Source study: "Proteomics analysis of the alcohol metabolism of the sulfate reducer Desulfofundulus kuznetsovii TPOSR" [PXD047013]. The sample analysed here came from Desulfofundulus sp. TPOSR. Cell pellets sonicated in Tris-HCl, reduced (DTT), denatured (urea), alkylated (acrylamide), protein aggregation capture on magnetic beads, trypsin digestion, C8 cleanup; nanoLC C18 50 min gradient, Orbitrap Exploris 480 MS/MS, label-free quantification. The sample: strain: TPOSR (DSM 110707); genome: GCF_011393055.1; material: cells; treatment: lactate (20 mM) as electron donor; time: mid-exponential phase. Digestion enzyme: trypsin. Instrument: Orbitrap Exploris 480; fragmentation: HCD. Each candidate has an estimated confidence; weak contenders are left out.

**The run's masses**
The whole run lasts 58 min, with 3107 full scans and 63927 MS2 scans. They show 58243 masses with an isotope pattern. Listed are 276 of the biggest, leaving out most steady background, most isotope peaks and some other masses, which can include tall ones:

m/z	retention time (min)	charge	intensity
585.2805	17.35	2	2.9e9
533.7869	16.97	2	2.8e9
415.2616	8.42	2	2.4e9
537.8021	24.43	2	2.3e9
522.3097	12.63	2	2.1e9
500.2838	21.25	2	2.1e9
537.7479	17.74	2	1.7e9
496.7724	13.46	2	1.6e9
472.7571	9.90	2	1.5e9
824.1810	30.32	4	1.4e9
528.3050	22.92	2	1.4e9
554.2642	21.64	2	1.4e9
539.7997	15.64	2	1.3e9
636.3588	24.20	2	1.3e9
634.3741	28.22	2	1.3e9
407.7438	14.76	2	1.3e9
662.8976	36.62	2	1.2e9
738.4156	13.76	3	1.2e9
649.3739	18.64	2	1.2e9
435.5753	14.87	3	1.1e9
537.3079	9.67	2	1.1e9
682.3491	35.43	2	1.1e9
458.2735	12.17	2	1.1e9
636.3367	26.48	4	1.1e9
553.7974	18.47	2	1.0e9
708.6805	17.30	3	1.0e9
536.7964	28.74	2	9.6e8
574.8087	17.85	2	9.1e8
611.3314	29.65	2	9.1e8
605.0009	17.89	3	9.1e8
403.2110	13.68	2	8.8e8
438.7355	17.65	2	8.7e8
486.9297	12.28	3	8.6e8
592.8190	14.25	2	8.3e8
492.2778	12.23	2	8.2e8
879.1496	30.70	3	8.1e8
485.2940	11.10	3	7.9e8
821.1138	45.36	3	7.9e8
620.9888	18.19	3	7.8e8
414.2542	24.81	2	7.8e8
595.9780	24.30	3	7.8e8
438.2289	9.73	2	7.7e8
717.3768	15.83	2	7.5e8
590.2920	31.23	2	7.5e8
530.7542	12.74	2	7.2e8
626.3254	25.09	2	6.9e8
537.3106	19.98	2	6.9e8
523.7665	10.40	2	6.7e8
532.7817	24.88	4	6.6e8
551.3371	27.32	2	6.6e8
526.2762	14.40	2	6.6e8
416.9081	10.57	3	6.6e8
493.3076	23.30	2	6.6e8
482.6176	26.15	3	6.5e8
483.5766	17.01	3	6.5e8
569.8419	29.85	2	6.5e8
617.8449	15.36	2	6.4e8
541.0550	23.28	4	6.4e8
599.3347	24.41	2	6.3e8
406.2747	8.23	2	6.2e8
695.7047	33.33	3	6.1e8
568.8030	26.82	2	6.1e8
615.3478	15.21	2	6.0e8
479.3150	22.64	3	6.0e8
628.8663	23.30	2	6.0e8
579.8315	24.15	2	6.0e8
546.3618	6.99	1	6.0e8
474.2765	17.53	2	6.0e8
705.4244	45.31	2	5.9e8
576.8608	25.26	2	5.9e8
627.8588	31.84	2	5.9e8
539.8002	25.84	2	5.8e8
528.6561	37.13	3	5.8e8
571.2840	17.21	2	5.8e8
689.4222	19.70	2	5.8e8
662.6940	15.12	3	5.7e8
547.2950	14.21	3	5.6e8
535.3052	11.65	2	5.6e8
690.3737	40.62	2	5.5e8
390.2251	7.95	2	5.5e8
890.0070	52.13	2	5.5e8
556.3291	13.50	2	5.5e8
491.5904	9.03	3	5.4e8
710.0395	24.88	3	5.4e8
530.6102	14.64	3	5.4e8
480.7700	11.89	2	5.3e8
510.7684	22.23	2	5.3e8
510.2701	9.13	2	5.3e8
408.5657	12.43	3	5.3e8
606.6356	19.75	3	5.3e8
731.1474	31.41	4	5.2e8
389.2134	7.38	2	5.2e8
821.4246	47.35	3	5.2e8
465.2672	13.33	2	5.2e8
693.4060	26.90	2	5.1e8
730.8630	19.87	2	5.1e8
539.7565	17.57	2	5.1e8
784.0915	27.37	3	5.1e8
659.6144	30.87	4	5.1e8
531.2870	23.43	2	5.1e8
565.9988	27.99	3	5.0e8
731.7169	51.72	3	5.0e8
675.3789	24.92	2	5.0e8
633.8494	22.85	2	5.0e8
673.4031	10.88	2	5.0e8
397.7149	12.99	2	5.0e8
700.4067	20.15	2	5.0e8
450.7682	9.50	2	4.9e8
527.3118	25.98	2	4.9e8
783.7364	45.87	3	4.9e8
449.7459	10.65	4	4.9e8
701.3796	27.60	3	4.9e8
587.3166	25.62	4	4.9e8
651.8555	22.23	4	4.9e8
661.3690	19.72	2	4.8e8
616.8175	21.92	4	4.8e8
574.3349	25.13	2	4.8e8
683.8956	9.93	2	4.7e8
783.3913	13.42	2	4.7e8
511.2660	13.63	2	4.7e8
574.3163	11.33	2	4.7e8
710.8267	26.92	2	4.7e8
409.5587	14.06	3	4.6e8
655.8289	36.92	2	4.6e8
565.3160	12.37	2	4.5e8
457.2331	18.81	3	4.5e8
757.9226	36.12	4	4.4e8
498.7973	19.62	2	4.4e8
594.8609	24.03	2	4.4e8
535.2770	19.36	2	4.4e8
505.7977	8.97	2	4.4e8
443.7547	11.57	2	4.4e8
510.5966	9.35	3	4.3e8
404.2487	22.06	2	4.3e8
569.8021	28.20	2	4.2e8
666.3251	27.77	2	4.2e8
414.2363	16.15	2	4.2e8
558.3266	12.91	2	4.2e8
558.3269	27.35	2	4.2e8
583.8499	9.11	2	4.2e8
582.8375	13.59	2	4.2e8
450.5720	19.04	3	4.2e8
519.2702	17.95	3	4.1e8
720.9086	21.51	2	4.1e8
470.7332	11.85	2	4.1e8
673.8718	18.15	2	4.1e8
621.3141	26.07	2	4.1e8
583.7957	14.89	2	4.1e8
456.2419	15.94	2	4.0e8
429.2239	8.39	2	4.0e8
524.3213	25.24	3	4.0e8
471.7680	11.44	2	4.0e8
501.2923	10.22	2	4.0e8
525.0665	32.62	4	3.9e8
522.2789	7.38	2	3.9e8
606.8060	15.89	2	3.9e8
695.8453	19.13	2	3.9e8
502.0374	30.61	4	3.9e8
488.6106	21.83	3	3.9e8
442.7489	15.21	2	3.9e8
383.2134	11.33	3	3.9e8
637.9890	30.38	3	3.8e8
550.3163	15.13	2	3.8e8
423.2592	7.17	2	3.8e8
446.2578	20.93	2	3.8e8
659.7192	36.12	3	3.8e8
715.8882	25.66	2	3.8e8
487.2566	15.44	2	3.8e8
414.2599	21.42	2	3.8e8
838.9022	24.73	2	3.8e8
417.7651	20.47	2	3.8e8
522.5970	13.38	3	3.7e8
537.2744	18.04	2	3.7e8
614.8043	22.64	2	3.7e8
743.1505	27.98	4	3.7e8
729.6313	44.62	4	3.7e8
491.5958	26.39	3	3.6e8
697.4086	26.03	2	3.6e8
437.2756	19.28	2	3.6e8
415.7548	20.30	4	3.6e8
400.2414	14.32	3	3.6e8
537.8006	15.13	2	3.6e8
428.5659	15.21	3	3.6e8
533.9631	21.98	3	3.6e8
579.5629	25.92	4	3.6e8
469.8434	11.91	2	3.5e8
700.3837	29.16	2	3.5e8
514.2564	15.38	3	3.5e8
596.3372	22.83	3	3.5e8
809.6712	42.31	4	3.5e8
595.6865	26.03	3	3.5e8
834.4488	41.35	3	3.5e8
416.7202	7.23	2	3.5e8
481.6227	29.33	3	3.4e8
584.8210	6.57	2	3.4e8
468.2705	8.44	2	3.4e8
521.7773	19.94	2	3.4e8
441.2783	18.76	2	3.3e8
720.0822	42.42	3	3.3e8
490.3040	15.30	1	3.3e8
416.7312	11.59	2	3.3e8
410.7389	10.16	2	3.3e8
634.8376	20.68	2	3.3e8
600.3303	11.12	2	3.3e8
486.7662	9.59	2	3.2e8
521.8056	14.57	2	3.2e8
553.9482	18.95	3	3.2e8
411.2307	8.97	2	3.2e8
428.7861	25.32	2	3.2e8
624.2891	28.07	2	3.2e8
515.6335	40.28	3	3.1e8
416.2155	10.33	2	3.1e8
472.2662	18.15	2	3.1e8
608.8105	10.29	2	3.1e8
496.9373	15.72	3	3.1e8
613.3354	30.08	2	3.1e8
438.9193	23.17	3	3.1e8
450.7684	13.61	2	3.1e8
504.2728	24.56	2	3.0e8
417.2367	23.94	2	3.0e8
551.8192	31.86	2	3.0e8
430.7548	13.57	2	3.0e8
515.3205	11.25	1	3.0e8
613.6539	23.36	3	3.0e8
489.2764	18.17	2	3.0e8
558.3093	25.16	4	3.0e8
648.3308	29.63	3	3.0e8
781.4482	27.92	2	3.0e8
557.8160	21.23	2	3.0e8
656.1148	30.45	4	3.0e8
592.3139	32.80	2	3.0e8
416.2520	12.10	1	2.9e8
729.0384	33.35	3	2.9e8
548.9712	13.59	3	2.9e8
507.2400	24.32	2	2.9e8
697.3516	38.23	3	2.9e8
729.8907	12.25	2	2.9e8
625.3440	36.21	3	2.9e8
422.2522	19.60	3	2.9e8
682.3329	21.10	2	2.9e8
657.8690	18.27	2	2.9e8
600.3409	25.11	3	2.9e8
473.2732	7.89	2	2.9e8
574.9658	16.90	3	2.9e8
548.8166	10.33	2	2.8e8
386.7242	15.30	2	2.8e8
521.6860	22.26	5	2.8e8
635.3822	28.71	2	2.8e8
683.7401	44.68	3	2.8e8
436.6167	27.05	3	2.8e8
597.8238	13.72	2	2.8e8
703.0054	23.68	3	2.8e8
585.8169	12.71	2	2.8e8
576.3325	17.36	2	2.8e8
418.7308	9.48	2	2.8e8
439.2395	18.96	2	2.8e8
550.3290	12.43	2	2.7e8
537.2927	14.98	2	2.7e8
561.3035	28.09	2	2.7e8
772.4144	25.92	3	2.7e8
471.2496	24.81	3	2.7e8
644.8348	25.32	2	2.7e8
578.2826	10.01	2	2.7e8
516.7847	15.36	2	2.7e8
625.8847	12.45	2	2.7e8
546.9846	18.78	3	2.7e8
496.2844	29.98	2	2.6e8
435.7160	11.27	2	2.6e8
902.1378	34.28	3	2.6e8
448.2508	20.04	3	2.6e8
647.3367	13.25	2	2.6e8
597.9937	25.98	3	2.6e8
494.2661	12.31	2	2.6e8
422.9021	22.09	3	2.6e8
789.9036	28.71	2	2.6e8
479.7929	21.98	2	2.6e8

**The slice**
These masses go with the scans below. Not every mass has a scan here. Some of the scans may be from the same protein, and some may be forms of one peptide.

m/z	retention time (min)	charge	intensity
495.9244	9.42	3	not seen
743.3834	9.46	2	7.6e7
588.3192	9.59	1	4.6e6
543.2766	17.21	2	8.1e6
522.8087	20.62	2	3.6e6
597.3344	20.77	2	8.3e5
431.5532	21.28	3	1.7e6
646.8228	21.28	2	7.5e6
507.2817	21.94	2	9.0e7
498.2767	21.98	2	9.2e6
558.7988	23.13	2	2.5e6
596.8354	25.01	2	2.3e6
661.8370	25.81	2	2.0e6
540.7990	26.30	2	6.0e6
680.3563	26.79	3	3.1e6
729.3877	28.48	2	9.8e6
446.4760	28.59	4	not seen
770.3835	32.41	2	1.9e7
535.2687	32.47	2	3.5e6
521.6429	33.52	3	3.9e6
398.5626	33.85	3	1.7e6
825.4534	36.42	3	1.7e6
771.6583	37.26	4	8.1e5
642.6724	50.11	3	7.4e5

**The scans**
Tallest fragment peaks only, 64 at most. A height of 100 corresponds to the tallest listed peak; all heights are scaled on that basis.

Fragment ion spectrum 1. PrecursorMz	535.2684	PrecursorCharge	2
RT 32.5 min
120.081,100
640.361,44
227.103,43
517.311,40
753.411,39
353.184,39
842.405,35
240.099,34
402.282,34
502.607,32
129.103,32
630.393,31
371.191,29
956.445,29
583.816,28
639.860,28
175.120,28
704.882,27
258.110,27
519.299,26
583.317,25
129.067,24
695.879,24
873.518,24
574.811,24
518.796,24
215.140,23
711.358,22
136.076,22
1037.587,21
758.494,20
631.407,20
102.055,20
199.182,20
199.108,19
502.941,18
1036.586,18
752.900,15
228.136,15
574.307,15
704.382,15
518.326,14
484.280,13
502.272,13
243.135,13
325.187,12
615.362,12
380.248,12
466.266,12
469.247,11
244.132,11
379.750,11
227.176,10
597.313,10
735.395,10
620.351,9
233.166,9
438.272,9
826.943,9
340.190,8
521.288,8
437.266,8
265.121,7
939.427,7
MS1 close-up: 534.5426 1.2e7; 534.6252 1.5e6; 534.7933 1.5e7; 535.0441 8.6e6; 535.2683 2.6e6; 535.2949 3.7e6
Peak annotations:
175.120: y1+
469.247: y3+
597.313: y4+
711.358: y5+
842.405: y6+
956.445: y7+
228.136: b2+
939.427: y7-NH3+
120.081: imm F
ID: INMNQFFR
How sure: 90%
Source protein: NADH-quinone oxidoreductase subunit I (SAMN02745219_02984, A0A1M6KW33, Desulfofundulus thermosubterraneus)

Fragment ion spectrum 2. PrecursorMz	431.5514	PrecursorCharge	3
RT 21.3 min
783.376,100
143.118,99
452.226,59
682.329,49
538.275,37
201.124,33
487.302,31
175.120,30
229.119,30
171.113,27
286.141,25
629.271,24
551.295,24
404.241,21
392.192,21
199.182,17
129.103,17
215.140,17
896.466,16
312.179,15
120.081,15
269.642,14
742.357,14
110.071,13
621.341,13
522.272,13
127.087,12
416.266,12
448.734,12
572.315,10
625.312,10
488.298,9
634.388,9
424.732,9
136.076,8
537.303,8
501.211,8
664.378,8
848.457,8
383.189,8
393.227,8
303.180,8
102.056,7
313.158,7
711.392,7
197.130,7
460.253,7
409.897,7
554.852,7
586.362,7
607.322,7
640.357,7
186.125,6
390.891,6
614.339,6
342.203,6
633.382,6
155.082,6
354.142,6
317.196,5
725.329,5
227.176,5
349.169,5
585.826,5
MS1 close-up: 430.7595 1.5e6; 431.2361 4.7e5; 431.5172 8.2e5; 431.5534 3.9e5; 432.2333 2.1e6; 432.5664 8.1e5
Peak annotations:
175.120: y1+
452.226: y3+
551.295: y4+
664.378: y5+
354.142: b3+
501.211: b4+
629.271: b5+
742.357: b6+
725.329: b6-NH3+
110.071: imm H
120.081: imm F
136.076: imm Y
ID: TDHFQLVYNR
How sure: 99%
Source protein: Pilus assembly protein CpaE (SAMN02745219_02300, A0A1M6IE79, Desulfofundulus thermosubterraneus)
Likely co-fragmented peptide: EIVEFAR, charge 2, m/z 432.24; its peaks: b3+ 342.203, y3+ 393.227, y4+ 522.272, y5+ 621.341

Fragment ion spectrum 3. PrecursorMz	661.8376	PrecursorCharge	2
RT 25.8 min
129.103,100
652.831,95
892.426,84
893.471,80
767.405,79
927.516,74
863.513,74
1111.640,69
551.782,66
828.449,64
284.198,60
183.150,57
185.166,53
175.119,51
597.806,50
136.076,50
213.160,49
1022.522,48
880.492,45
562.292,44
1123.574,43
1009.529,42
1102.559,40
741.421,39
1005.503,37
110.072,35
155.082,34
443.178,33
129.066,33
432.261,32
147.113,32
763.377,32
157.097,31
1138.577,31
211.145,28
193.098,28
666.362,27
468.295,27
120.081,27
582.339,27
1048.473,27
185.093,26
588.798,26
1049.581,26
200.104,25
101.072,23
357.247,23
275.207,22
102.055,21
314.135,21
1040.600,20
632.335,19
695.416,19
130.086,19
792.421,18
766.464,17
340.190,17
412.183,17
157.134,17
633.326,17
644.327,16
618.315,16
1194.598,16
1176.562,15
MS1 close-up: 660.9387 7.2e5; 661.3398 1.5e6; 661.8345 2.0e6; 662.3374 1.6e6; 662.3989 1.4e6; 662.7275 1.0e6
Peak annotations:
175.119: y1+
666.362: y5+
767.405: y6+
880.492: y7+
1009.529: y8+
1138.577: y9+
618.315: y10++
185.093: b2+
314.135: b3+
443.178: b4+
157.097: a2+
652.831: precursor-H2O++
101.072: imm Q
102.055: imm E
136.076: imm Y
ID: SPEEITSYIQR
How sure: 99%
Source protein: Pilus assembly protein CpaE (SAMN02745219_02300, A0A1M6IE79, Desulfofundulus thermosubterraneus)

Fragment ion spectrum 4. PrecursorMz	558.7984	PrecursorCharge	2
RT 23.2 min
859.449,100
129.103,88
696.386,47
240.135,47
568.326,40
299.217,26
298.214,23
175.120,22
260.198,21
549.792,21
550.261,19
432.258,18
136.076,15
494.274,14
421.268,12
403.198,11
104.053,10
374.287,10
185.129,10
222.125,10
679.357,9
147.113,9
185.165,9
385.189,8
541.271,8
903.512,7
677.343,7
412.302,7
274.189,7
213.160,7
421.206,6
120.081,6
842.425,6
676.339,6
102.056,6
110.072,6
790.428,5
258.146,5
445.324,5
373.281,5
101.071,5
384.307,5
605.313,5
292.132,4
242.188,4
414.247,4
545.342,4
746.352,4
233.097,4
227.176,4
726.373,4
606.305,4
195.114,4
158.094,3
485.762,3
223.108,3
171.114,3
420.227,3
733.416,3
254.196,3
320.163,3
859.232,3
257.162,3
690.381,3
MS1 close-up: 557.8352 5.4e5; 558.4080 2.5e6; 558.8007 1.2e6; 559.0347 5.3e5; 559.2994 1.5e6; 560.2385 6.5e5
Peak annotations:
175.120: y1+
274.189: y2+
568.326: y4+
696.386: y5+
859.449: y6+
494.274: y7++
258.146: b2+
421.206: b3+
158.094: y1-NH3+
257.162: y2-NH3+
679.357: y5-NH3+
842.425: y6-NH3+
485.762: y7-NH3++
240.135: b2-H2O+
403.198: b3-H2O+
102.056: a1+
549.792: precursor-H2O++
292.132: internal-YQ
420.227: internal-KYQ
101.071: imm Q
120.081: imm F
136.076: imm Y
ID: EKYQFFVR
How sure: 95%
Source protein: N-methylhydantoinase A/oxoprolinase/acetone carboxylase, beta subunit (SAMN02745219_00450, A0A1M6BMS4, Desulfofundulus thermosubterraneus)

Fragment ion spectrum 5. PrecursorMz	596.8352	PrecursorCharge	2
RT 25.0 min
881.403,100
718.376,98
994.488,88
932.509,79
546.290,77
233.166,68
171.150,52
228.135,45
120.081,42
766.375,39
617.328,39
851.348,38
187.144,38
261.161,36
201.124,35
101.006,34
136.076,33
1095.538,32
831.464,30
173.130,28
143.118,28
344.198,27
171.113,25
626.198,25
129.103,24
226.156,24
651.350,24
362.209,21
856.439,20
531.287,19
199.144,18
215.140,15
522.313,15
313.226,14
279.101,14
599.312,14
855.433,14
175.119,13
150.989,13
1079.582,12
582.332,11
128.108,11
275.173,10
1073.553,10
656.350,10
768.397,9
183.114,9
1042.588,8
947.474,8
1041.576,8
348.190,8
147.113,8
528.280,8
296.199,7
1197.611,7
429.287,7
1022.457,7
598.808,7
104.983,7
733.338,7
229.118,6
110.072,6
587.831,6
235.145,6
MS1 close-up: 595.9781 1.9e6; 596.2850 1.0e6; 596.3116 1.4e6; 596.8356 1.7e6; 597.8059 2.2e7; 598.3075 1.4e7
Peak annotations:
147.113: y1+
348.190: y4+
546.290: y6+
617.328: y7+
718.376: y8+
831.464: y9+
932.509: y10+
1079.582: y11+
261.161: b2+
362.209: b3+
129.103: y1-H2O+
528.280: y6-H2O+
599.312: y7-H2O+
531.287: y11-H2O++
344.198: b3-H2O+
233.166: a2+
587.831: precursor-H2O++
120.081: imm F
ID: IFTITAPTGSGK
How sure: 99%
Source protein: CRISPR-associated helicase, Cas3 family (SAMN02745219_01438, A0A1M6FEN1, Desulfofundulus thermosubterraneus)
Likely co-fragmented peptide: VTIDDEALYR, charge 2, m/z 597.80; its peaks: y1+ 175.119, b2+ 201.124, y5+ 651.350, y6+ 766.375, y7+ 881.403, y8+ 994.488, y9+ 1095.538

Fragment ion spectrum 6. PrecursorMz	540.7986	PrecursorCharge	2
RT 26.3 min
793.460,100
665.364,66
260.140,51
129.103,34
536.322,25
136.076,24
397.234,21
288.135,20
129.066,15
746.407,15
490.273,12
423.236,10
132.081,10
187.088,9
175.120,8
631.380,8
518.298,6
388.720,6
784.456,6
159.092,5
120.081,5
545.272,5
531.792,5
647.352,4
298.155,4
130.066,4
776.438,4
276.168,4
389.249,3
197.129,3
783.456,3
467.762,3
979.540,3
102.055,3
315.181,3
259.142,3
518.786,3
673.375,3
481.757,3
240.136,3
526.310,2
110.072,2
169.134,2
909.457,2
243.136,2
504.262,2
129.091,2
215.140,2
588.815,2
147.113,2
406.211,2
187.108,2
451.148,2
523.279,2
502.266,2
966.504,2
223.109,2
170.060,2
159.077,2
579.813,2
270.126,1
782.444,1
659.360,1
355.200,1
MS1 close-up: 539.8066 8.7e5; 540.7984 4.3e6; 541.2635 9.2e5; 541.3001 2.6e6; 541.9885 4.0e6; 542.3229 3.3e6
Peak annotations:
175.120: y1+
276.168: y2+
423.236: y3+
536.322: y4+
665.364: y5+
793.460: y6+
397.234: y6++
979.540: y7+
490.273: y7++
288.135: b2+
545.272: b4+
259.142: y2-NH3+
406.211: y3-NH3+
647.352: y5-H2O+
776.438: y6-NH3+
388.720: y6-NH3++
481.757: y7-NH3++
270.126: b2-H2O+
260.140: a2+
531.792: precursor-H2O++
215.140: internal-EL-CO
243.136: internal-EL
315.181: internal-WK
518.298: internal-KELF
102.055: imm E
120.081: imm F
159.092: imm W
ID: TWKELFTR
How sure: 99%
Source protein: NADH-quinone oxidoreductase subunit I (SAMN02745219_02984, A0A1M6KW33, Desulfofundulus thermosubterraneus)

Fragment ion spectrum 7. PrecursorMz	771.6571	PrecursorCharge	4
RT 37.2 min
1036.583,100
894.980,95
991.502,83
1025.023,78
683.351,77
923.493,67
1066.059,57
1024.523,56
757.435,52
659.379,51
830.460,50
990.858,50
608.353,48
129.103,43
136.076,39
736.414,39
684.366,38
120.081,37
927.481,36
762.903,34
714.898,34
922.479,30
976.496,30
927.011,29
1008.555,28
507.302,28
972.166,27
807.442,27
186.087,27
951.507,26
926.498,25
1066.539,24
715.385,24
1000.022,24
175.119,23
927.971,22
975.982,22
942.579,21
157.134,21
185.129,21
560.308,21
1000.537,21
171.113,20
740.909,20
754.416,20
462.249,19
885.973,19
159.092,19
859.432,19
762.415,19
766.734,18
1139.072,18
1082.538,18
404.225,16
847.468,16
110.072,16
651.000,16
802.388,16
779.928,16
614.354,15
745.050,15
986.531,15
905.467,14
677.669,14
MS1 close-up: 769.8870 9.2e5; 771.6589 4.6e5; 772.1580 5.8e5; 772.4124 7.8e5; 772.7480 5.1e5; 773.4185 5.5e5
Peak annotations:
175.119: y1+
507.302: y4+
608.353: y5+
736.414: y6+
807.442: y7+
404.225: y7++
922.479: y8+
802.388: y13++
927.481: y15++
975.982: y16++
651.000: y16+++
1024.523: y17++
683.351: y17+++
990.858: y26+++
171.113: b2+
923.493: b9+
462.249: b9++
1036.583: b10+
684.366: b13++
740.909: b14++
926.498: b17++
1000.022: b18++
1139.072: b20++
905.467: b9-H2O+
110.072: imm H
120.081: imm F
136.076: imm Y
1025.023: y17++ isotope
ID: LGSESRPPVIPPHLLEEFYDAQTGFKR
How sure: 99%
Source protein: CRISPR-associated helicase, Cas3 family (SAMN02745219_01438, A0A1M6FEN1, Desulfofundulus thermosubterraneus)

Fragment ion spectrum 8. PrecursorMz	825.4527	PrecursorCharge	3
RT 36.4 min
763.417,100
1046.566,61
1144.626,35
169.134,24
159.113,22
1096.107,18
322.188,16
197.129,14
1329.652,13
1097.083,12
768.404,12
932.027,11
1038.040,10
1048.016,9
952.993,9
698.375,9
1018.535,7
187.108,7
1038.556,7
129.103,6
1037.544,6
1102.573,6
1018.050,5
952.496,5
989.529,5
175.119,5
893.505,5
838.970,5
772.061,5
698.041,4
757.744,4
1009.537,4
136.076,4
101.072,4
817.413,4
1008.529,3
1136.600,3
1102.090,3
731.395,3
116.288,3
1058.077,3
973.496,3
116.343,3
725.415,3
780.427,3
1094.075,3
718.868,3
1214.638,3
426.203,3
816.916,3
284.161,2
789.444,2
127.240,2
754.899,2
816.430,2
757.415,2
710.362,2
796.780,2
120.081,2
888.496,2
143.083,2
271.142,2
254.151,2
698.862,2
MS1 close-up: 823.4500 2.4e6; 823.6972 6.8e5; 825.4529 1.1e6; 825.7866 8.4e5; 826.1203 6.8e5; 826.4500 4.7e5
Peak annotations:
175.119: y1+
780.427: y6+
893.505: y7+
1008.529: y8+
789.444: y13++
838.970: y14++
888.496: y15++
932.027: y16++
989.529: y17++
1018.050: y18++
1046.566: y19++
1096.107: y20++
1144.626: y21++
763.417: y21+++
187.108: b2+
284.161: b3+
1009.537: y18-NH3++
1037.544: y19-H2O++
1038.040: y19-NH3++
159.113: a2+
254.151: internal-PVG
136.076: imm Y
ID: SVPVGGDSVVERVGKDIIIYSER
How sure: 99%
Source protein: N-methylhydantoinase A/oxoprolinase/acetone carboxylase, beta subunit (SAMN02745219_00450, A0A1M6BMS4, Desulfofundulus thermosubterraneus)

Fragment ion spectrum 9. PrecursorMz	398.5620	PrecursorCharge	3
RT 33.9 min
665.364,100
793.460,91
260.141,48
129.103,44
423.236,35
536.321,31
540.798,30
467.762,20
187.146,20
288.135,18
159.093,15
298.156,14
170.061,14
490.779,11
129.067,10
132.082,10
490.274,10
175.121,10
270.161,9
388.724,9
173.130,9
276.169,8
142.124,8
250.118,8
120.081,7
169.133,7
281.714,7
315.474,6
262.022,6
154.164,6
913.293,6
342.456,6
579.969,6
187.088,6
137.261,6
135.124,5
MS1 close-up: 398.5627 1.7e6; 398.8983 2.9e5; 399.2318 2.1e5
Relative to scan 6, the neutral mass is about 113.08 Da heavier. Shared peaks include scan 6's y1+, y2+, y3+, y4+, y5+, y6+ and y7++.
Peak annotations:
175.121: y1+
276.169: y2+
423.236: y3+
536.321: y4+
665.364: y5+
793.460: y6+
490.274: y7++
540.798: y8++
388.724: y6-NH3++
187.146: a2+
260.141: internal-TW-CO
288.135: internal-TW
120.081: imm F
159.093: imm W
490.779: y7++ isotope
ID: ITWKELFTR
How sure: 99%
Source protein: NADH-quinone oxidoreductase subunit I (SAMN02745219_02984, A0A1M6KW33, Desulfofundulus thermosubterraneus)

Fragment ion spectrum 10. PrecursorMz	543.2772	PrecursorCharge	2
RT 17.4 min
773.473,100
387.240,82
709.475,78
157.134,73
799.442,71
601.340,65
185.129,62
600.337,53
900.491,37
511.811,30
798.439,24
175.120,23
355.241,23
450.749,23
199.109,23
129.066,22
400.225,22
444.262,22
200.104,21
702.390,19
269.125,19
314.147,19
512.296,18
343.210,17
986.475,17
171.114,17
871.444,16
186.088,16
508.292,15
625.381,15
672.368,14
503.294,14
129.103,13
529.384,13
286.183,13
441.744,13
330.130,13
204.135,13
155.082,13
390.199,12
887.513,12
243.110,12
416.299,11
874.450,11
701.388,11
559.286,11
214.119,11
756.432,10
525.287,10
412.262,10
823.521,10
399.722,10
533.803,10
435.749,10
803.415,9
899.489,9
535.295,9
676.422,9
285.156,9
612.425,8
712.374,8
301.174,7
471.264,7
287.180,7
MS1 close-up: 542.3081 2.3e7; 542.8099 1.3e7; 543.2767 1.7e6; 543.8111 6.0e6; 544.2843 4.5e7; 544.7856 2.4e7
Peak annotations:
175.120: y1+
512.296: y4+
625.381: y5+
871.444: y7+
986.475: y8+
330.130: b3+
ID: VDDMLTHVR
How sure: 90%
Source protein: N-methylhydantoinase A/oxoprolinase/acetone carboxylase, beta subunit (SAMN02745219_00450, A0A1M6BMS4, Desulfofundulus thermosubterraneus)

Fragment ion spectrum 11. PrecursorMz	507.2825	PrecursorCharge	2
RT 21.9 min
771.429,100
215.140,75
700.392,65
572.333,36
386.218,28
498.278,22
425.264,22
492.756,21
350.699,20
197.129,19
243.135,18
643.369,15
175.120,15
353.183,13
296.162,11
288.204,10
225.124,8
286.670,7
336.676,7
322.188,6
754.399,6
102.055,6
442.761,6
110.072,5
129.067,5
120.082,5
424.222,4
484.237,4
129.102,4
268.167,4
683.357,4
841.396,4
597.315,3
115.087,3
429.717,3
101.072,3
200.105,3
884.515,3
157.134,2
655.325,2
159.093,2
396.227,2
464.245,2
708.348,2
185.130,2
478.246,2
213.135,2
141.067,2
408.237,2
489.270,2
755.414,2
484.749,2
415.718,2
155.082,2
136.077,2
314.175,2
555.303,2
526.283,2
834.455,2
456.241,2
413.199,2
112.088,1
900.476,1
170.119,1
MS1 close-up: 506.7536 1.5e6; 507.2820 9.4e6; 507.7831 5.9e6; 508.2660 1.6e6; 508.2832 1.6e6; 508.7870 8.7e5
Peak annotations:
175.120: y1+
288.204: y2+
425.264: y3+
572.333: y4+
286.670: y4++
643.369: y5+
322.188: y5++
700.392: y6+
350.699: y6++
771.429: y7+
386.218: y7++
884.515: y8+
442.761: y8++
243.135: b2+
314.175: b3+
408.237: y3-NH3+
555.303: y4-NH3+
754.399: y7-NH3+
225.124: b2-H2O+
296.162: b3-H2O+
353.183: b4-H2O+
424.222: b5-H2O+
708.348: b7-H2O+
102.055: a1+
215.140: a2+
498.278: precursor-H2O++
101.072: internal-AG-CO
129.067: internal-AG
157.134: internal-LA-CO
185.130: internal-LA
200.105: internal-AGA
110.072: imm H
112.088: imm R-NH3
120.082: imm F
ID: ELAGAFHLR
How sure: 99%
Source protein: Pilus assembly protein CpaE (SAMN02745219_02300, A0A1M6IE79, Desulfofundulus thermosubterraneus)

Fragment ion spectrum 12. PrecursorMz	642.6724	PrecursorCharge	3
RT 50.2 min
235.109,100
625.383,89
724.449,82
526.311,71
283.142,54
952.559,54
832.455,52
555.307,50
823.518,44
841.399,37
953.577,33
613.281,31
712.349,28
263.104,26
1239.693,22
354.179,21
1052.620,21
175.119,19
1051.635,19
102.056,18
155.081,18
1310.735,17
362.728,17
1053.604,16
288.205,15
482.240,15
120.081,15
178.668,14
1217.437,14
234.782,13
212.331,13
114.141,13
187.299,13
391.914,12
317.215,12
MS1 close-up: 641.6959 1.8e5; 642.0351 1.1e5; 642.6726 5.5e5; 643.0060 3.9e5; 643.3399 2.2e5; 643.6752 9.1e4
Peak annotations:
175.119: y1+
288.205: y2+
526.311: y4+
625.383: y5+
724.449: y6+
362.728: y6++
823.518: y7+
952.559: y8+
1051.635: y9+
1239.693: y11+
1310.735: y12+
832.455: y16++
555.307: y16+++
263.104: b2+
235.109: a2+
155.081: internal-PG
283.142: internal-PGQ
354.179: internal-PGQA
482.240: internal-PGQAAG
102.056: imm E
120.081: imm F
ID: DFPGQAAGMVEVVVTHLR
How sure: 99%
Source protein: Pilus assembly protein CpaE (SAMN02745219_02300, A0A1M6IE79, Desulfofundulus thermosubterraneus)

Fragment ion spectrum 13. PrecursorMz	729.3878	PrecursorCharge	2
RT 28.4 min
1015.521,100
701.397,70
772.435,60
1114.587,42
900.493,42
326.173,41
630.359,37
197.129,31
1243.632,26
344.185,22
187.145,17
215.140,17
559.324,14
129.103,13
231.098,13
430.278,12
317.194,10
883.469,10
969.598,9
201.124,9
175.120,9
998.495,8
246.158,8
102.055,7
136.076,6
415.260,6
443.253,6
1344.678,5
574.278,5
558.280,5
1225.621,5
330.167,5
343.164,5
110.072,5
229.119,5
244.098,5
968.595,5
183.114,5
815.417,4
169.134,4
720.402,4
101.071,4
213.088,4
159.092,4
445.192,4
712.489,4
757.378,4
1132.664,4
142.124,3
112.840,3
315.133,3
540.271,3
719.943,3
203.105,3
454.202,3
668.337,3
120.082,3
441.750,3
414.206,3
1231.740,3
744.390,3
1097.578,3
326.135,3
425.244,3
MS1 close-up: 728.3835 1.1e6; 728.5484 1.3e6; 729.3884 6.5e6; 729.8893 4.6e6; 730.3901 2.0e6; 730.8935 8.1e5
Peak annotations:
175.120: y1+
246.158: y2+
317.194: y3+
430.278: y4+
559.324: y5+
630.359: y6+
701.397: y7+
772.435: y8+
900.493: y9+
1015.521: y10+
1114.587: y11+
1243.632: y12+
1344.678: y13+
215.140: b2+
344.185: b3+
443.253: b4+
558.280: b5+
757.378: b7+
883.469: y9-NH3+
441.750: y9-H2O++
998.495: y10-NH3+
1225.621: y12-H2O+
197.129: b2-H2O+
326.173: b3-H2O+
425.244: b4-H2O+
540.271: b5-H2O+
187.145: a2+
415.260: a4+
201.124: internal-EV-CO
203.105: internal-TE-CO
213.088: internal-TE-H2O
229.119: internal-EV
231.098: internal-TE
315.133: internal-DQA
330.167: internal-TEV
343.164: internal-VDQ
445.192: internal-TEVD
101.071: imm Q
102.055: imm E
ID: LTEVDQAAAELAAR
How sure: 99%
Source protein: N-methylhydantoinase A/oxoprolinase/acetone carboxylase, beta subunit (SAMN02745219_00450, A0A1M6BMS4, Desulfofundulus thermosubterraneus)

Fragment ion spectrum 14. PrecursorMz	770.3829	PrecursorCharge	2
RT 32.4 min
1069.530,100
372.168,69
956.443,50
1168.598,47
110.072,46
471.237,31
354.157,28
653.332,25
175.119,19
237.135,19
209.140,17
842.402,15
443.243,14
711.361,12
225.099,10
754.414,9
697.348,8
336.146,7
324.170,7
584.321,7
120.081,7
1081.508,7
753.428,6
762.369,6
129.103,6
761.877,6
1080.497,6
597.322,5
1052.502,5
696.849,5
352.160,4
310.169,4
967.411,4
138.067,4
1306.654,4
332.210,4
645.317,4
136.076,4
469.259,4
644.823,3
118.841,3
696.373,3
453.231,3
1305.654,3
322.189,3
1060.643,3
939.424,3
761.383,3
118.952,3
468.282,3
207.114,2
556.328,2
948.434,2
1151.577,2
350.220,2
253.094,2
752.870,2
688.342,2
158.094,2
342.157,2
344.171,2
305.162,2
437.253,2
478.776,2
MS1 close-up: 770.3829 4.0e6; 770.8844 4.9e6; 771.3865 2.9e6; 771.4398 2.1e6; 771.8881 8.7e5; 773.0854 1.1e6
Against scan 1, this peptide measures about 470.23 Da heavier. Shared peaks include scan 1's y1+, y3+, y4+, y5+, y6+ and y7+.
Peak annotations:
175.119: y1+
322.189: y2+
469.259: y3+
597.322: y4+
711.361: y5+
842.402: y6+
956.443: y7+
1069.530: y8+
1168.598: y9+
1305.654: y10+
653.332: y10++
696.849: y11++
372.168: b3+
471.237: b4+
584.321: b5+
158.094: y1-NH3+
305.162: y2-NH3+
939.424: y7-NH3+
1052.502: y8-NH3+
1151.577: y9-NH3+
644.823: y10-NH3++
688.342: y11-NH3++
354.157: b3-H2O+
453.231: b4-H2O+
207.114: a2+
344.171: a3+
443.243: a4+
556.328: a5+
761.383: precursor-H2O++
209.140: internal-HV-CO
225.099: internal-SH
237.135: internal-HV
324.170: internal-SHV
350.220: internal-HVI
437.253: internal-SHVI
110.072: imm H
120.081: imm F
1306.654: y10+ isotope
ID: FSHVINMNQFFR
How sure: 99%
Source protein: NADH-quinone oxidoreductase subunit I (SAMN02745219_02984, A0A1M6KW33, Desulfofundulus thermosubterraneus)

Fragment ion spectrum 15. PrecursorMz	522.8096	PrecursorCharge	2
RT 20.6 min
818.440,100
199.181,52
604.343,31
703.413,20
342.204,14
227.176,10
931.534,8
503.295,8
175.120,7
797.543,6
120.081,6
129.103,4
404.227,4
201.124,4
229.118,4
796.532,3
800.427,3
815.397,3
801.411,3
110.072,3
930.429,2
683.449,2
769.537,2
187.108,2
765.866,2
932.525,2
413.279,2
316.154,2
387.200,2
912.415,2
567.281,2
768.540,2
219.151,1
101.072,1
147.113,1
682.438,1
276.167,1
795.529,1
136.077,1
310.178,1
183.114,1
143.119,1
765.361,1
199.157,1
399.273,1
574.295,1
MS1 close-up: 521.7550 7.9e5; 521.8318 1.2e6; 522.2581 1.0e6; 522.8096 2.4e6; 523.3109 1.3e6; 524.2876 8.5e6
Peak annotations:
175.120: y1+
276.167: y2+
404.227: y3+
503.295: y4+
604.343: y5+
703.413: y6+
818.440: y7+
227.176: b2+
342.204: b3+
387.200: y3-NH3+
800.427: y7-H2O+
801.411: y7-NH3+
199.181: a2+
183.114: internal-VT-H2O
201.124: internal-VT
229.118: internal-ID
316.154: internal-DVT
101.072: imm Q
ID: LIDVTVQTR
How sure: 99%
Source protein: N-methylhydantoinase A/oxoprolinase/acetone carboxylase, beta subunit (SAMN02745219_00450, A0A1M6BMS4, Desulfofundulus thermosubterraneus)

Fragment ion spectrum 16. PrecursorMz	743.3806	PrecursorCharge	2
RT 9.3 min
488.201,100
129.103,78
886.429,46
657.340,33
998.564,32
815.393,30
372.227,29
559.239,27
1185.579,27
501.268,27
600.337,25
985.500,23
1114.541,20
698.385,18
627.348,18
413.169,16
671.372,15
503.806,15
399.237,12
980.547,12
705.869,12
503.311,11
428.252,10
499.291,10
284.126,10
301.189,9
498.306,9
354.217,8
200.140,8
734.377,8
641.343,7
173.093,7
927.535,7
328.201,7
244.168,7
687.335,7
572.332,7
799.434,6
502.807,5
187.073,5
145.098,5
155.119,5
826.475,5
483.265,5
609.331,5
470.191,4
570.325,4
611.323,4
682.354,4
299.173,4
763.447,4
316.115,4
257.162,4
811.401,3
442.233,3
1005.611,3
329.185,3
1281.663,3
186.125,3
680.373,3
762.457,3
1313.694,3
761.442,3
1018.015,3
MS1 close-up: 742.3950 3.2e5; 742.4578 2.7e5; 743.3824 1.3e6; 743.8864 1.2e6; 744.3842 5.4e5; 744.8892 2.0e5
Peak annotations:
488.201: y5+
559.239: y6+
687.335: y7+
815.393: y9+
886.429: y10+
985.500: y11+
1114.541: y12+
1185.579: y13+
657.340: y14++
173.093: b2+
301.189: b3+
372.227: b4+
501.268: b5+
600.337: b6+
671.372: b7+
799.434: b9+
927.535: b10+
998.564: b11+
641.343: b14++
705.869: b15++
187.073: y2-H2O+
316.115: y3-H2O+
470.191: y5-H2O+
354.217: b4-H2O+
980.547: b11-H2O+
145.098: a2+
734.377: precursor-H2O++
186.125: internal-GK
200.140: internal-AK
257.162: internal-AGK
284.126: internal-PGE
299.173: internal-VAAG
328.201: internal-AAGK
329.185: internal-KAE
413.169: internal-PGEE
428.252: internal-KAEV
ID: TAKAEVAAGKAPGEEG
How sure: 99%
Source protein: NADH-quinone oxidoreductase subunit I (SAMN02745219_02984, A0A1M6KW33, Desulfofundulus thermosubterraneus)

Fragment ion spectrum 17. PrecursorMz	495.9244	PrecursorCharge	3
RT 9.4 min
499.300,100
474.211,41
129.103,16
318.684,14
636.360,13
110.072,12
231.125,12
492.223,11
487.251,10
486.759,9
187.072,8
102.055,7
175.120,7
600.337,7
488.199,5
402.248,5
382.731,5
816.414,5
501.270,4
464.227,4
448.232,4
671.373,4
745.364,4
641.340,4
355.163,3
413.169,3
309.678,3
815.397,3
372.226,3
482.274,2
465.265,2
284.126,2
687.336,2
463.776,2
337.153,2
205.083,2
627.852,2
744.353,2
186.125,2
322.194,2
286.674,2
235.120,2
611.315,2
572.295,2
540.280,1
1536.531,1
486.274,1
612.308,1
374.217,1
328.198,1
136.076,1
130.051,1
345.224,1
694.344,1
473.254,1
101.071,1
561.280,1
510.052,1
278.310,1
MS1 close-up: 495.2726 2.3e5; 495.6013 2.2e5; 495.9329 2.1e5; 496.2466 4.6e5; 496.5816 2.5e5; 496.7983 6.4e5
The same neutral mass as scan 16, at another charge and at about the same time. Shared peaks include that scan's b4+, b5+, b6+, b7+, b14++, y5+, y7+ and y9+.
Peak annotations:
205.083: y2+
488.199: y5+
687.336: y7+
744.353: y8+
815.397: y9+
372.226: b4+
501.270: b5+
600.337: b6+
671.373: b7+
641.340: b14++
187.072: y2-H2O+
102.055: imm E
ID: TAKAEVAAGKAPGEEG
How sure: 90%
Source protein: NADH-quinone oxidoreductase subunit I (SAMN02745219_02984, A0A1M6KW33, Desulfofundulus thermosubterraneus)

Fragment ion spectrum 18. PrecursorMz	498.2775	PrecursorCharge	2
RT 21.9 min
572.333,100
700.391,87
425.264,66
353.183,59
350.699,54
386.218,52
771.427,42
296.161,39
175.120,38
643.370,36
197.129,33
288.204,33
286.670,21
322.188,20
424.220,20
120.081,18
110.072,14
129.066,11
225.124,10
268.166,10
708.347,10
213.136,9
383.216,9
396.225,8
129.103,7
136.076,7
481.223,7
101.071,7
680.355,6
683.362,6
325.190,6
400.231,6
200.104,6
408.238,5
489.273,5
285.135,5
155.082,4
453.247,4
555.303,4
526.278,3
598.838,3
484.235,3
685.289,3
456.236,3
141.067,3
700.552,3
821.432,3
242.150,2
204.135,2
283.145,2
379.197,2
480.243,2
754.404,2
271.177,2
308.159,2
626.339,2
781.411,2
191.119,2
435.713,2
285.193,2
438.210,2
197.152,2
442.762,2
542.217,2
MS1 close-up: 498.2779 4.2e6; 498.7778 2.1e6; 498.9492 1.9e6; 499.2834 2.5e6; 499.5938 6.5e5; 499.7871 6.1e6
Relative to scan 11, this peptide measures about 18.01 Da lighter. Shared peaks include scan 11's y4++, y5+, y5++, y6+, y6++, y7+, y7++ and y8++. Shifted by that mass: that scan's b2+ to 225.124, b3+ to 296.161.
Peak annotations:
175.120: y1+
288.204: y2+
425.264: y3+
572.333: y4+
286.670: y4++
643.370: y5+
322.188: y5++
700.391: y6+
350.699: y6++
771.427: y7+
386.218: y7++
442.762: y8++
225.124: b2+
296.161: b3+
353.183: b4+
424.220: b5+
708.347: b7+
821.432: b8+
271.177: y2-NH3+
408.238: y3-NH3+
555.303: y4-NH3+
626.339: y5-NH3+
683.362: y6-NH3+
754.404: y7-NH3+
197.129: a2+
268.166: a3+
325.190: a4+
396.225: a5+
680.355: a7+
489.273: precursor-H2O++
101.071: internal-AG-CO
129.066: internal-AG
200.104: internal-AGA
242.150: internal-LAG
285.135: internal-FH
110.072: imm H
120.081: imm F
ID: (pyro)-ELAGAFHLR
How sure: 90%
Source protein: Pilus assembly protein CpaE (SAMN02745219_02300, A0A1M6IE79, Desulfofundulus thermosubterraneus)

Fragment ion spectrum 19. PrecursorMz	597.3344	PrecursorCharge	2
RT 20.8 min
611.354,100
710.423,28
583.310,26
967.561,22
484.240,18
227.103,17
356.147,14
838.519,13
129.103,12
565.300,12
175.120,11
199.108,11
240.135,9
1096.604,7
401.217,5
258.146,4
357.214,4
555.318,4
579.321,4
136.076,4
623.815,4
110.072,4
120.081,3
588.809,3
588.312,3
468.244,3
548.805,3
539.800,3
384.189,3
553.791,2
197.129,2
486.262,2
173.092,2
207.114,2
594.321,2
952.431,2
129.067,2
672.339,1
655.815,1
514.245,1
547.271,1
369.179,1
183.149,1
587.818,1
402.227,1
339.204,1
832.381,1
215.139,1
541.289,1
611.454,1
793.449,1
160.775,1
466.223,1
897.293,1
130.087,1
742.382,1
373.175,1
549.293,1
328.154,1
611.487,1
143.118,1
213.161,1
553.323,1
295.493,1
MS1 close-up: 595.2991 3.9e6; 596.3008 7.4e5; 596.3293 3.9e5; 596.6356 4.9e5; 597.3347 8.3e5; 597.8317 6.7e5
Peak annotations:
175.120: y1+
401.217: y3+
611.354: y5+
710.423: y6+
838.519: y7+
967.561: y8+
1096.604: y9+
548.805: y9++
227.103: b2+
356.147: b3+
484.240: b4+
583.310: b5+
793.449: b7+
384.189: y3-NH3+
594.321: y5-NH3+
539.800: y9-H2O++
565.300: b5-H2O+
199.108: a2+
328.154: a3+
555.318: a5+
197.129: internal-VP
240.135: internal-EK-H2O
258.146: internal-EK
339.204: internal-EKV-H2O
357.214: internal-EKV
ID: PEEKVPLPER
How sure: 99%
Source protein: NADH-quinone oxidoreductase subunit I (SAMN02745219_02984, A0A1M6KW33, Desulfofundulus thermosubterraneus)

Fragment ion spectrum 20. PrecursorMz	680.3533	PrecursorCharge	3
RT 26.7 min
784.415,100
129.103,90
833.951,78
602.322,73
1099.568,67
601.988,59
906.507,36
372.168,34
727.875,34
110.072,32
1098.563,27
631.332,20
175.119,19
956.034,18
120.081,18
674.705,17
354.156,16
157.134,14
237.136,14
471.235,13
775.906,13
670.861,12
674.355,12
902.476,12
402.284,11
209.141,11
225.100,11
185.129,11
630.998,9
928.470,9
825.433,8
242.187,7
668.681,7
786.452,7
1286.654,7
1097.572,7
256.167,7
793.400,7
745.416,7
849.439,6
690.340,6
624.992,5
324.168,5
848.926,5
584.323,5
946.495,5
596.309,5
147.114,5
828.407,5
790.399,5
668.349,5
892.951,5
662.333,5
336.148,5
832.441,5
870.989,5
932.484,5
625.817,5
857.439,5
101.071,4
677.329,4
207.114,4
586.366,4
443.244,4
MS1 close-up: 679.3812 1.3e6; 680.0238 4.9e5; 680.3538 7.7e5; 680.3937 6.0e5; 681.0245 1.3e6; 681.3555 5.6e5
Peak annotations:
175.119: y1+
402.284: y3+
727.875: y11++
784.415: y12++
833.951: y13++
902.476: y14++
601.988: y14+++
630.998: y15+++
372.168: b3+
471.235: b4+
584.323: b5+
932.484: b15++
662.333: y10-NH3++
775.906: y12-NH3++
825.433: y13-NH3++
354.156: b3-H2O+
207.114: a2+
443.244: a4+
674.355: precursor-NH3+++
209.141: internal-HV-CO
225.100: internal-SH
237.136: internal-HV
324.168: internal-SHV
101.071: imm Q
110.072: imm H
120.081: imm F
602.322: y14+++ isotope
631.332: y15+++ isotope
ID: FSHVINMNQFFRDKVR at M+1
How sure: 90%
Source protein: NADH-quinone oxidoreductase subunit I (SAMN02745219_02984, A0A1M6KW33, Desulfofundulus thermosubterraneus)

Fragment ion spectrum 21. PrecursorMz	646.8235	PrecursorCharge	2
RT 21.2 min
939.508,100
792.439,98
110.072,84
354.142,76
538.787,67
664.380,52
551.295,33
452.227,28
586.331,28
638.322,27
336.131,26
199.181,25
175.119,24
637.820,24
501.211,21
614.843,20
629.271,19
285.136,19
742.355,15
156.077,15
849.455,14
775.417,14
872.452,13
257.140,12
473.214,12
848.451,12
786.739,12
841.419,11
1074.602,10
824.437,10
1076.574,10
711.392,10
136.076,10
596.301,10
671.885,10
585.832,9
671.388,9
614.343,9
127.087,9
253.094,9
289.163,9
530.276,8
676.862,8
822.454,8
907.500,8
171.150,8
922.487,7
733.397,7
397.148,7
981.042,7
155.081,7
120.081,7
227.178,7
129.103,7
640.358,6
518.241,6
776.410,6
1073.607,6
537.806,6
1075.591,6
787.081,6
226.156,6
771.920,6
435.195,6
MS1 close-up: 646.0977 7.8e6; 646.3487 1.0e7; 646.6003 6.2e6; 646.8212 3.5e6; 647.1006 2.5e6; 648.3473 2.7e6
Same neutral mass as scan 2, at another charge and at about the same time. The peaks in common include that scan's b3+, b4+, b5+, b6+, y1+, y3+, y4+ and y5+.
Peak annotations:
175.119: y1+
289.163: y2+
452.227: y3+
551.295: y4+
664.380: y5+
792.439: y6+
939.508: y7+
1076.574: y8+
538.787: y8++
596.301: y9++
354.142: b3+
501.211: b4+
629.271: b5+
742.355: b6+
841.419: b7+
775.417: y6-NH3+
922.487: y7-NH3+
530.276: y8-NH3++
336.131: b3-H2O+
473.214: a4+
637.820: precursor-H2O++
253.094: internal-DH
257.140: internal-HF-CO
285.136: internal-HF
110.072: imm H
120.081: imm F
136.076: imm Y
638.322: precursor-H2O++ isotope
ID: TDHFQLVYNR
How sure: 99%
Source protein: Pilus assembly protein CpaE (SAMN02745219_02300, A0A1M6IE79, Desulfofundulus thermosubterraneus)
Likely co-fragmented peptide: LLDSGHFAVTAEIGPPKHASAHGIR, charge 4, m/z 646.10; its peaks: b2+ 227.178, y6+ 640.358, y7+ 711.392, y8+ 848.451, y10+ 1073.607

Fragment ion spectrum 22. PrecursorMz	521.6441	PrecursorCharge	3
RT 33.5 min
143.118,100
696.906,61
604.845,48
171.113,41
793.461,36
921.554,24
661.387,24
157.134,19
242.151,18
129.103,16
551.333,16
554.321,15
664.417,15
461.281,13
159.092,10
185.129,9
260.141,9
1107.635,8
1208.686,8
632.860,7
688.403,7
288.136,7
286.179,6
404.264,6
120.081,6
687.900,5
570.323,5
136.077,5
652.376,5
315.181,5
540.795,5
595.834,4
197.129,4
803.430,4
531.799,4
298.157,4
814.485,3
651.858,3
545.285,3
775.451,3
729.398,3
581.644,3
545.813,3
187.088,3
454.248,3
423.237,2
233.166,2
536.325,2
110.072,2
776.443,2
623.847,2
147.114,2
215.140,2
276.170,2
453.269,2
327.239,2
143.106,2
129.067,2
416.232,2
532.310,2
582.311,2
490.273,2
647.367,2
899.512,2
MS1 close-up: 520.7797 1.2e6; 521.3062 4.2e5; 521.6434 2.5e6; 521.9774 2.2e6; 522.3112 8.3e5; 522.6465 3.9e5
Peak annotations:
147.114: y1+
404.264: y3+
551.333: y4+
276.170: y4++
664.417: y5+
793.461: y6+
921.554: y7+
461.281: y7++
1107.635: y8+
554.321: y8++
1208.686: y9+
604.845: y9++
661.387: y10++
696.906: y11++
171.113: b2+
242.151: b3+
129.103: y1-H2O+
775.451: y6-H2O+
545.813: y8-NH3++
595.834: y9-H2O++
652.376: y10-H2O++
687.900: y11-H2O++
143.118: a2+
157.134: internal-LA-CO
185.129: internal-LA
197.129: internal-IT-H2O
215.140: internal-IT
260.141: internal-TW-CO
286.179: internal-AIT
288.136: internal-TW
315.181: internal-WK
416.232: internal-TWK
120.081: imm F
159.092: imm W
688.403: y11-H2O++ isotope
ID: GLAITWKELFTRK
How sure: 99%
Source protein: NADH-quinone oxidoreductase subunit I (SAMN02745219_02984, A0A1M6KW33, Desulfofundulus thermosubterraneus)

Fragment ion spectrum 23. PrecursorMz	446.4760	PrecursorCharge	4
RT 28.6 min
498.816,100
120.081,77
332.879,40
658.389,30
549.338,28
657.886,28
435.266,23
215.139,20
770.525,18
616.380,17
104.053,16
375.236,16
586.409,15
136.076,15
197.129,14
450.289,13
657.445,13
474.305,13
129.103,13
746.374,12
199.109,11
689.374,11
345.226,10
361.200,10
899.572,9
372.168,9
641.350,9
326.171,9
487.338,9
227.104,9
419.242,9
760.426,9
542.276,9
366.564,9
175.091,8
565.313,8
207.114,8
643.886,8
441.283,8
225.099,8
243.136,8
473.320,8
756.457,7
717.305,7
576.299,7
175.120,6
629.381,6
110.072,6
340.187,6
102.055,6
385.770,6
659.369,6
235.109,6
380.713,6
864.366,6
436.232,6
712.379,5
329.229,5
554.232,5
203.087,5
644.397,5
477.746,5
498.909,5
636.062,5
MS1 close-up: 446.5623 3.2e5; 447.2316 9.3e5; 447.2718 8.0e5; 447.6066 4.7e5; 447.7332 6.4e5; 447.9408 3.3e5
Against scan 14, this peptide measures about 243.12 Da heavier. Shared peaks include scan 14's b3+. Shifted by that mass: that scan's y2+ to 565.313 (y4+ here), y3+ to 712.379 (y5+ here).
Peak annotations:
565.313: y4+
712.379: y5+
477.746: y7++
235.109: b2+
372.168: b3+
129.103: y1-H2O+
207.114: a2+
104.053: imm M
110.072: imm H
120.081: imm F
ID: FSHVINMNQFFRDK
How sure: 65%
Alternatives: other (prob. 35%)
Source protein: NADH-quinone oxidoreductase subunit I (SAMN02745219_02984, A0A1M6KW33, Desulfofundulus thermosubterraneus), if the peptide is right
Likely co-fragmented peptide: ELTPELALKLGR, charge 3, m/z 447.27; its peaks: y1+ 175.120, b2+ 243.136, y3+ 345.226, y4+ 473.320, y5+ 586.409, y6+ 657.445, y7+ 770.525, y8+ 899.572

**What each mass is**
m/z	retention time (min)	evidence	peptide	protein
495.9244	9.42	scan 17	TAKAEVAAGKAPGEEG	NADH-quinone oxidoreductase subunit I (A0A1M6KW33)
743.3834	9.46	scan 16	TAKAEVAAGKAPGEEG	NADH-quinone oxidoreductase subunit I (A0A1M6KW33)
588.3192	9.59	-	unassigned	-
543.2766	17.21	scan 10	VDDMLTHVR	N-methylhydantoinase A/oxoprolinase/acetone carboxylase, beta subunit (A0A1M6BMS4)
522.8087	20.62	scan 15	LIDVTVQTR	N-methylhydantoinase A/oxoprolinase/acetone carboxylase, beta subunit (A0A1M6BMS4)
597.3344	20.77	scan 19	PEEKVPLPER	NADH-quinone oxidoreductase subunit I (A0A1M6KW33)
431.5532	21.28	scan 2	TDHFQLVYNR	Pilus assembly protein CpaE (A0A1M6IE79)
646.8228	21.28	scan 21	TDHFQLVYNR	Pilus assembly protein CpaE (A0A1M6IE79)
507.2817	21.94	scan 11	ELAGAFHLR	Pilus assembly protein CpaE (A0A1M6IE79)
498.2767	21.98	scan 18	(pyro)-ELAGAFHLR	Pilus assembly protein CpaE (A0A1M6IE79)
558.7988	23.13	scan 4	EKYQFFVR	N-methylhydantoinase A/oxoprolinase/acetone carboxylase, beta subunit (A0A1M6BMS4)
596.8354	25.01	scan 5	IFTITAPTGSGK	CRISPR-associated helicase, Cas3 family (A0A1M6FEN1)
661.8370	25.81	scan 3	SPEEITSYIQR	Pilus assembly protein CpaE (A0A1M6IE79)
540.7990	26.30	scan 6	TWKELFTR	NADH-quinone oxidoreductase subunit I (A0A1M6KW33)
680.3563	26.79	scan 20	FSHVINMNQFFRDKVR at M+1	NADH-quinone oxidoreductase subunit I (A0A1M6KW33)
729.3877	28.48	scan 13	LTEVDQAAAELAAR	N-methylhydantoinase A/oxoprolinase/acetone carboxylase, beta subunit (A0A1M6BMS4)
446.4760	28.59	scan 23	FSHVINMNQFFRDK (uncertain)	NADH-quinone oxidoreductase subunit I (A0A1M6KW33), if the peptide is right
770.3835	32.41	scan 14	FSHVINMNQFFR	NADH-quinone oxidoreductase subunit I (A0A1M6KW33)
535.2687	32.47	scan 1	INMNQFFR	NADH-quinone oxidoreductase subunit I (A0A1M6KW33)
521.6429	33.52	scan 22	GLAITWKELFTRK	NADH-quinone oxidoreductase subunit I (A0A1M6KW33)
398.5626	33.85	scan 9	ITWKELFTR	NADH-quinone oxidoreductase subunit I (A0A1M6KW33)
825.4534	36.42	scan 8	SVPVGGDSVVERVGKDIIIYSER	N-methylhydantoinase A/oxoprolinase/acetone carboxylase, beta subunit (A0A1M6BMS4)
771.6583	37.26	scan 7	LGSESRPPVIPPHLLEEFYDAQTGFKR	CRISPR-associated helicase, Cas3 family (A0A1M6FEN1)
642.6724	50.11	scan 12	DFPGQAAGMVEVVVTHLR	Pilus assembly protein CpaE (A0A1M6IE79)

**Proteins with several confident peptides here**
- Scans 1, 6, 9, 14, 16, 17, 19, 20 and 22: 8 peptides of NADH-quinone oxidoreductase subunit I (SAMN02745219_02984, A0A1M6KW33, Desulfofundulus thermosubterraneus). These scans cover residues 9-21, 27-36, 103-118 and 150-165 of its 165 residues. Scan 23 may belong here too.
- Scans 2, 3, 11, 12, 18 and 21: 4 peptides of Pilus assembly protein CpaE (SAMN02745219_02300, A0A1M6IE79, Desulfofundulus thermosubterraneus). These scans cover residues 23-31, 82-92, 106-123 and 180-189 of its 249 residues.
- Scans 4, 8, 10, 13 and 15: 5 peptides of N-methylhydantoinase A/oxoprolinase/acetone carboxylase, beta subunit (SAMN02745219_00450, A0A1M6BMS4, Desulfofundulus thermosubterraneus). These scans cover residues 116-129, 191-198, 286-294, 300-322 and 538-546 of its 560 residues.
- Scans 5 and 7: 2 peptides of CRISPR-associated helicase, Cas3 family (SAMN02745219_01438, A0A1M6FEN1, Desulfofundulus thermosubterraneus). These scans cover residues 297-308 and 794-820 of its 829 residues.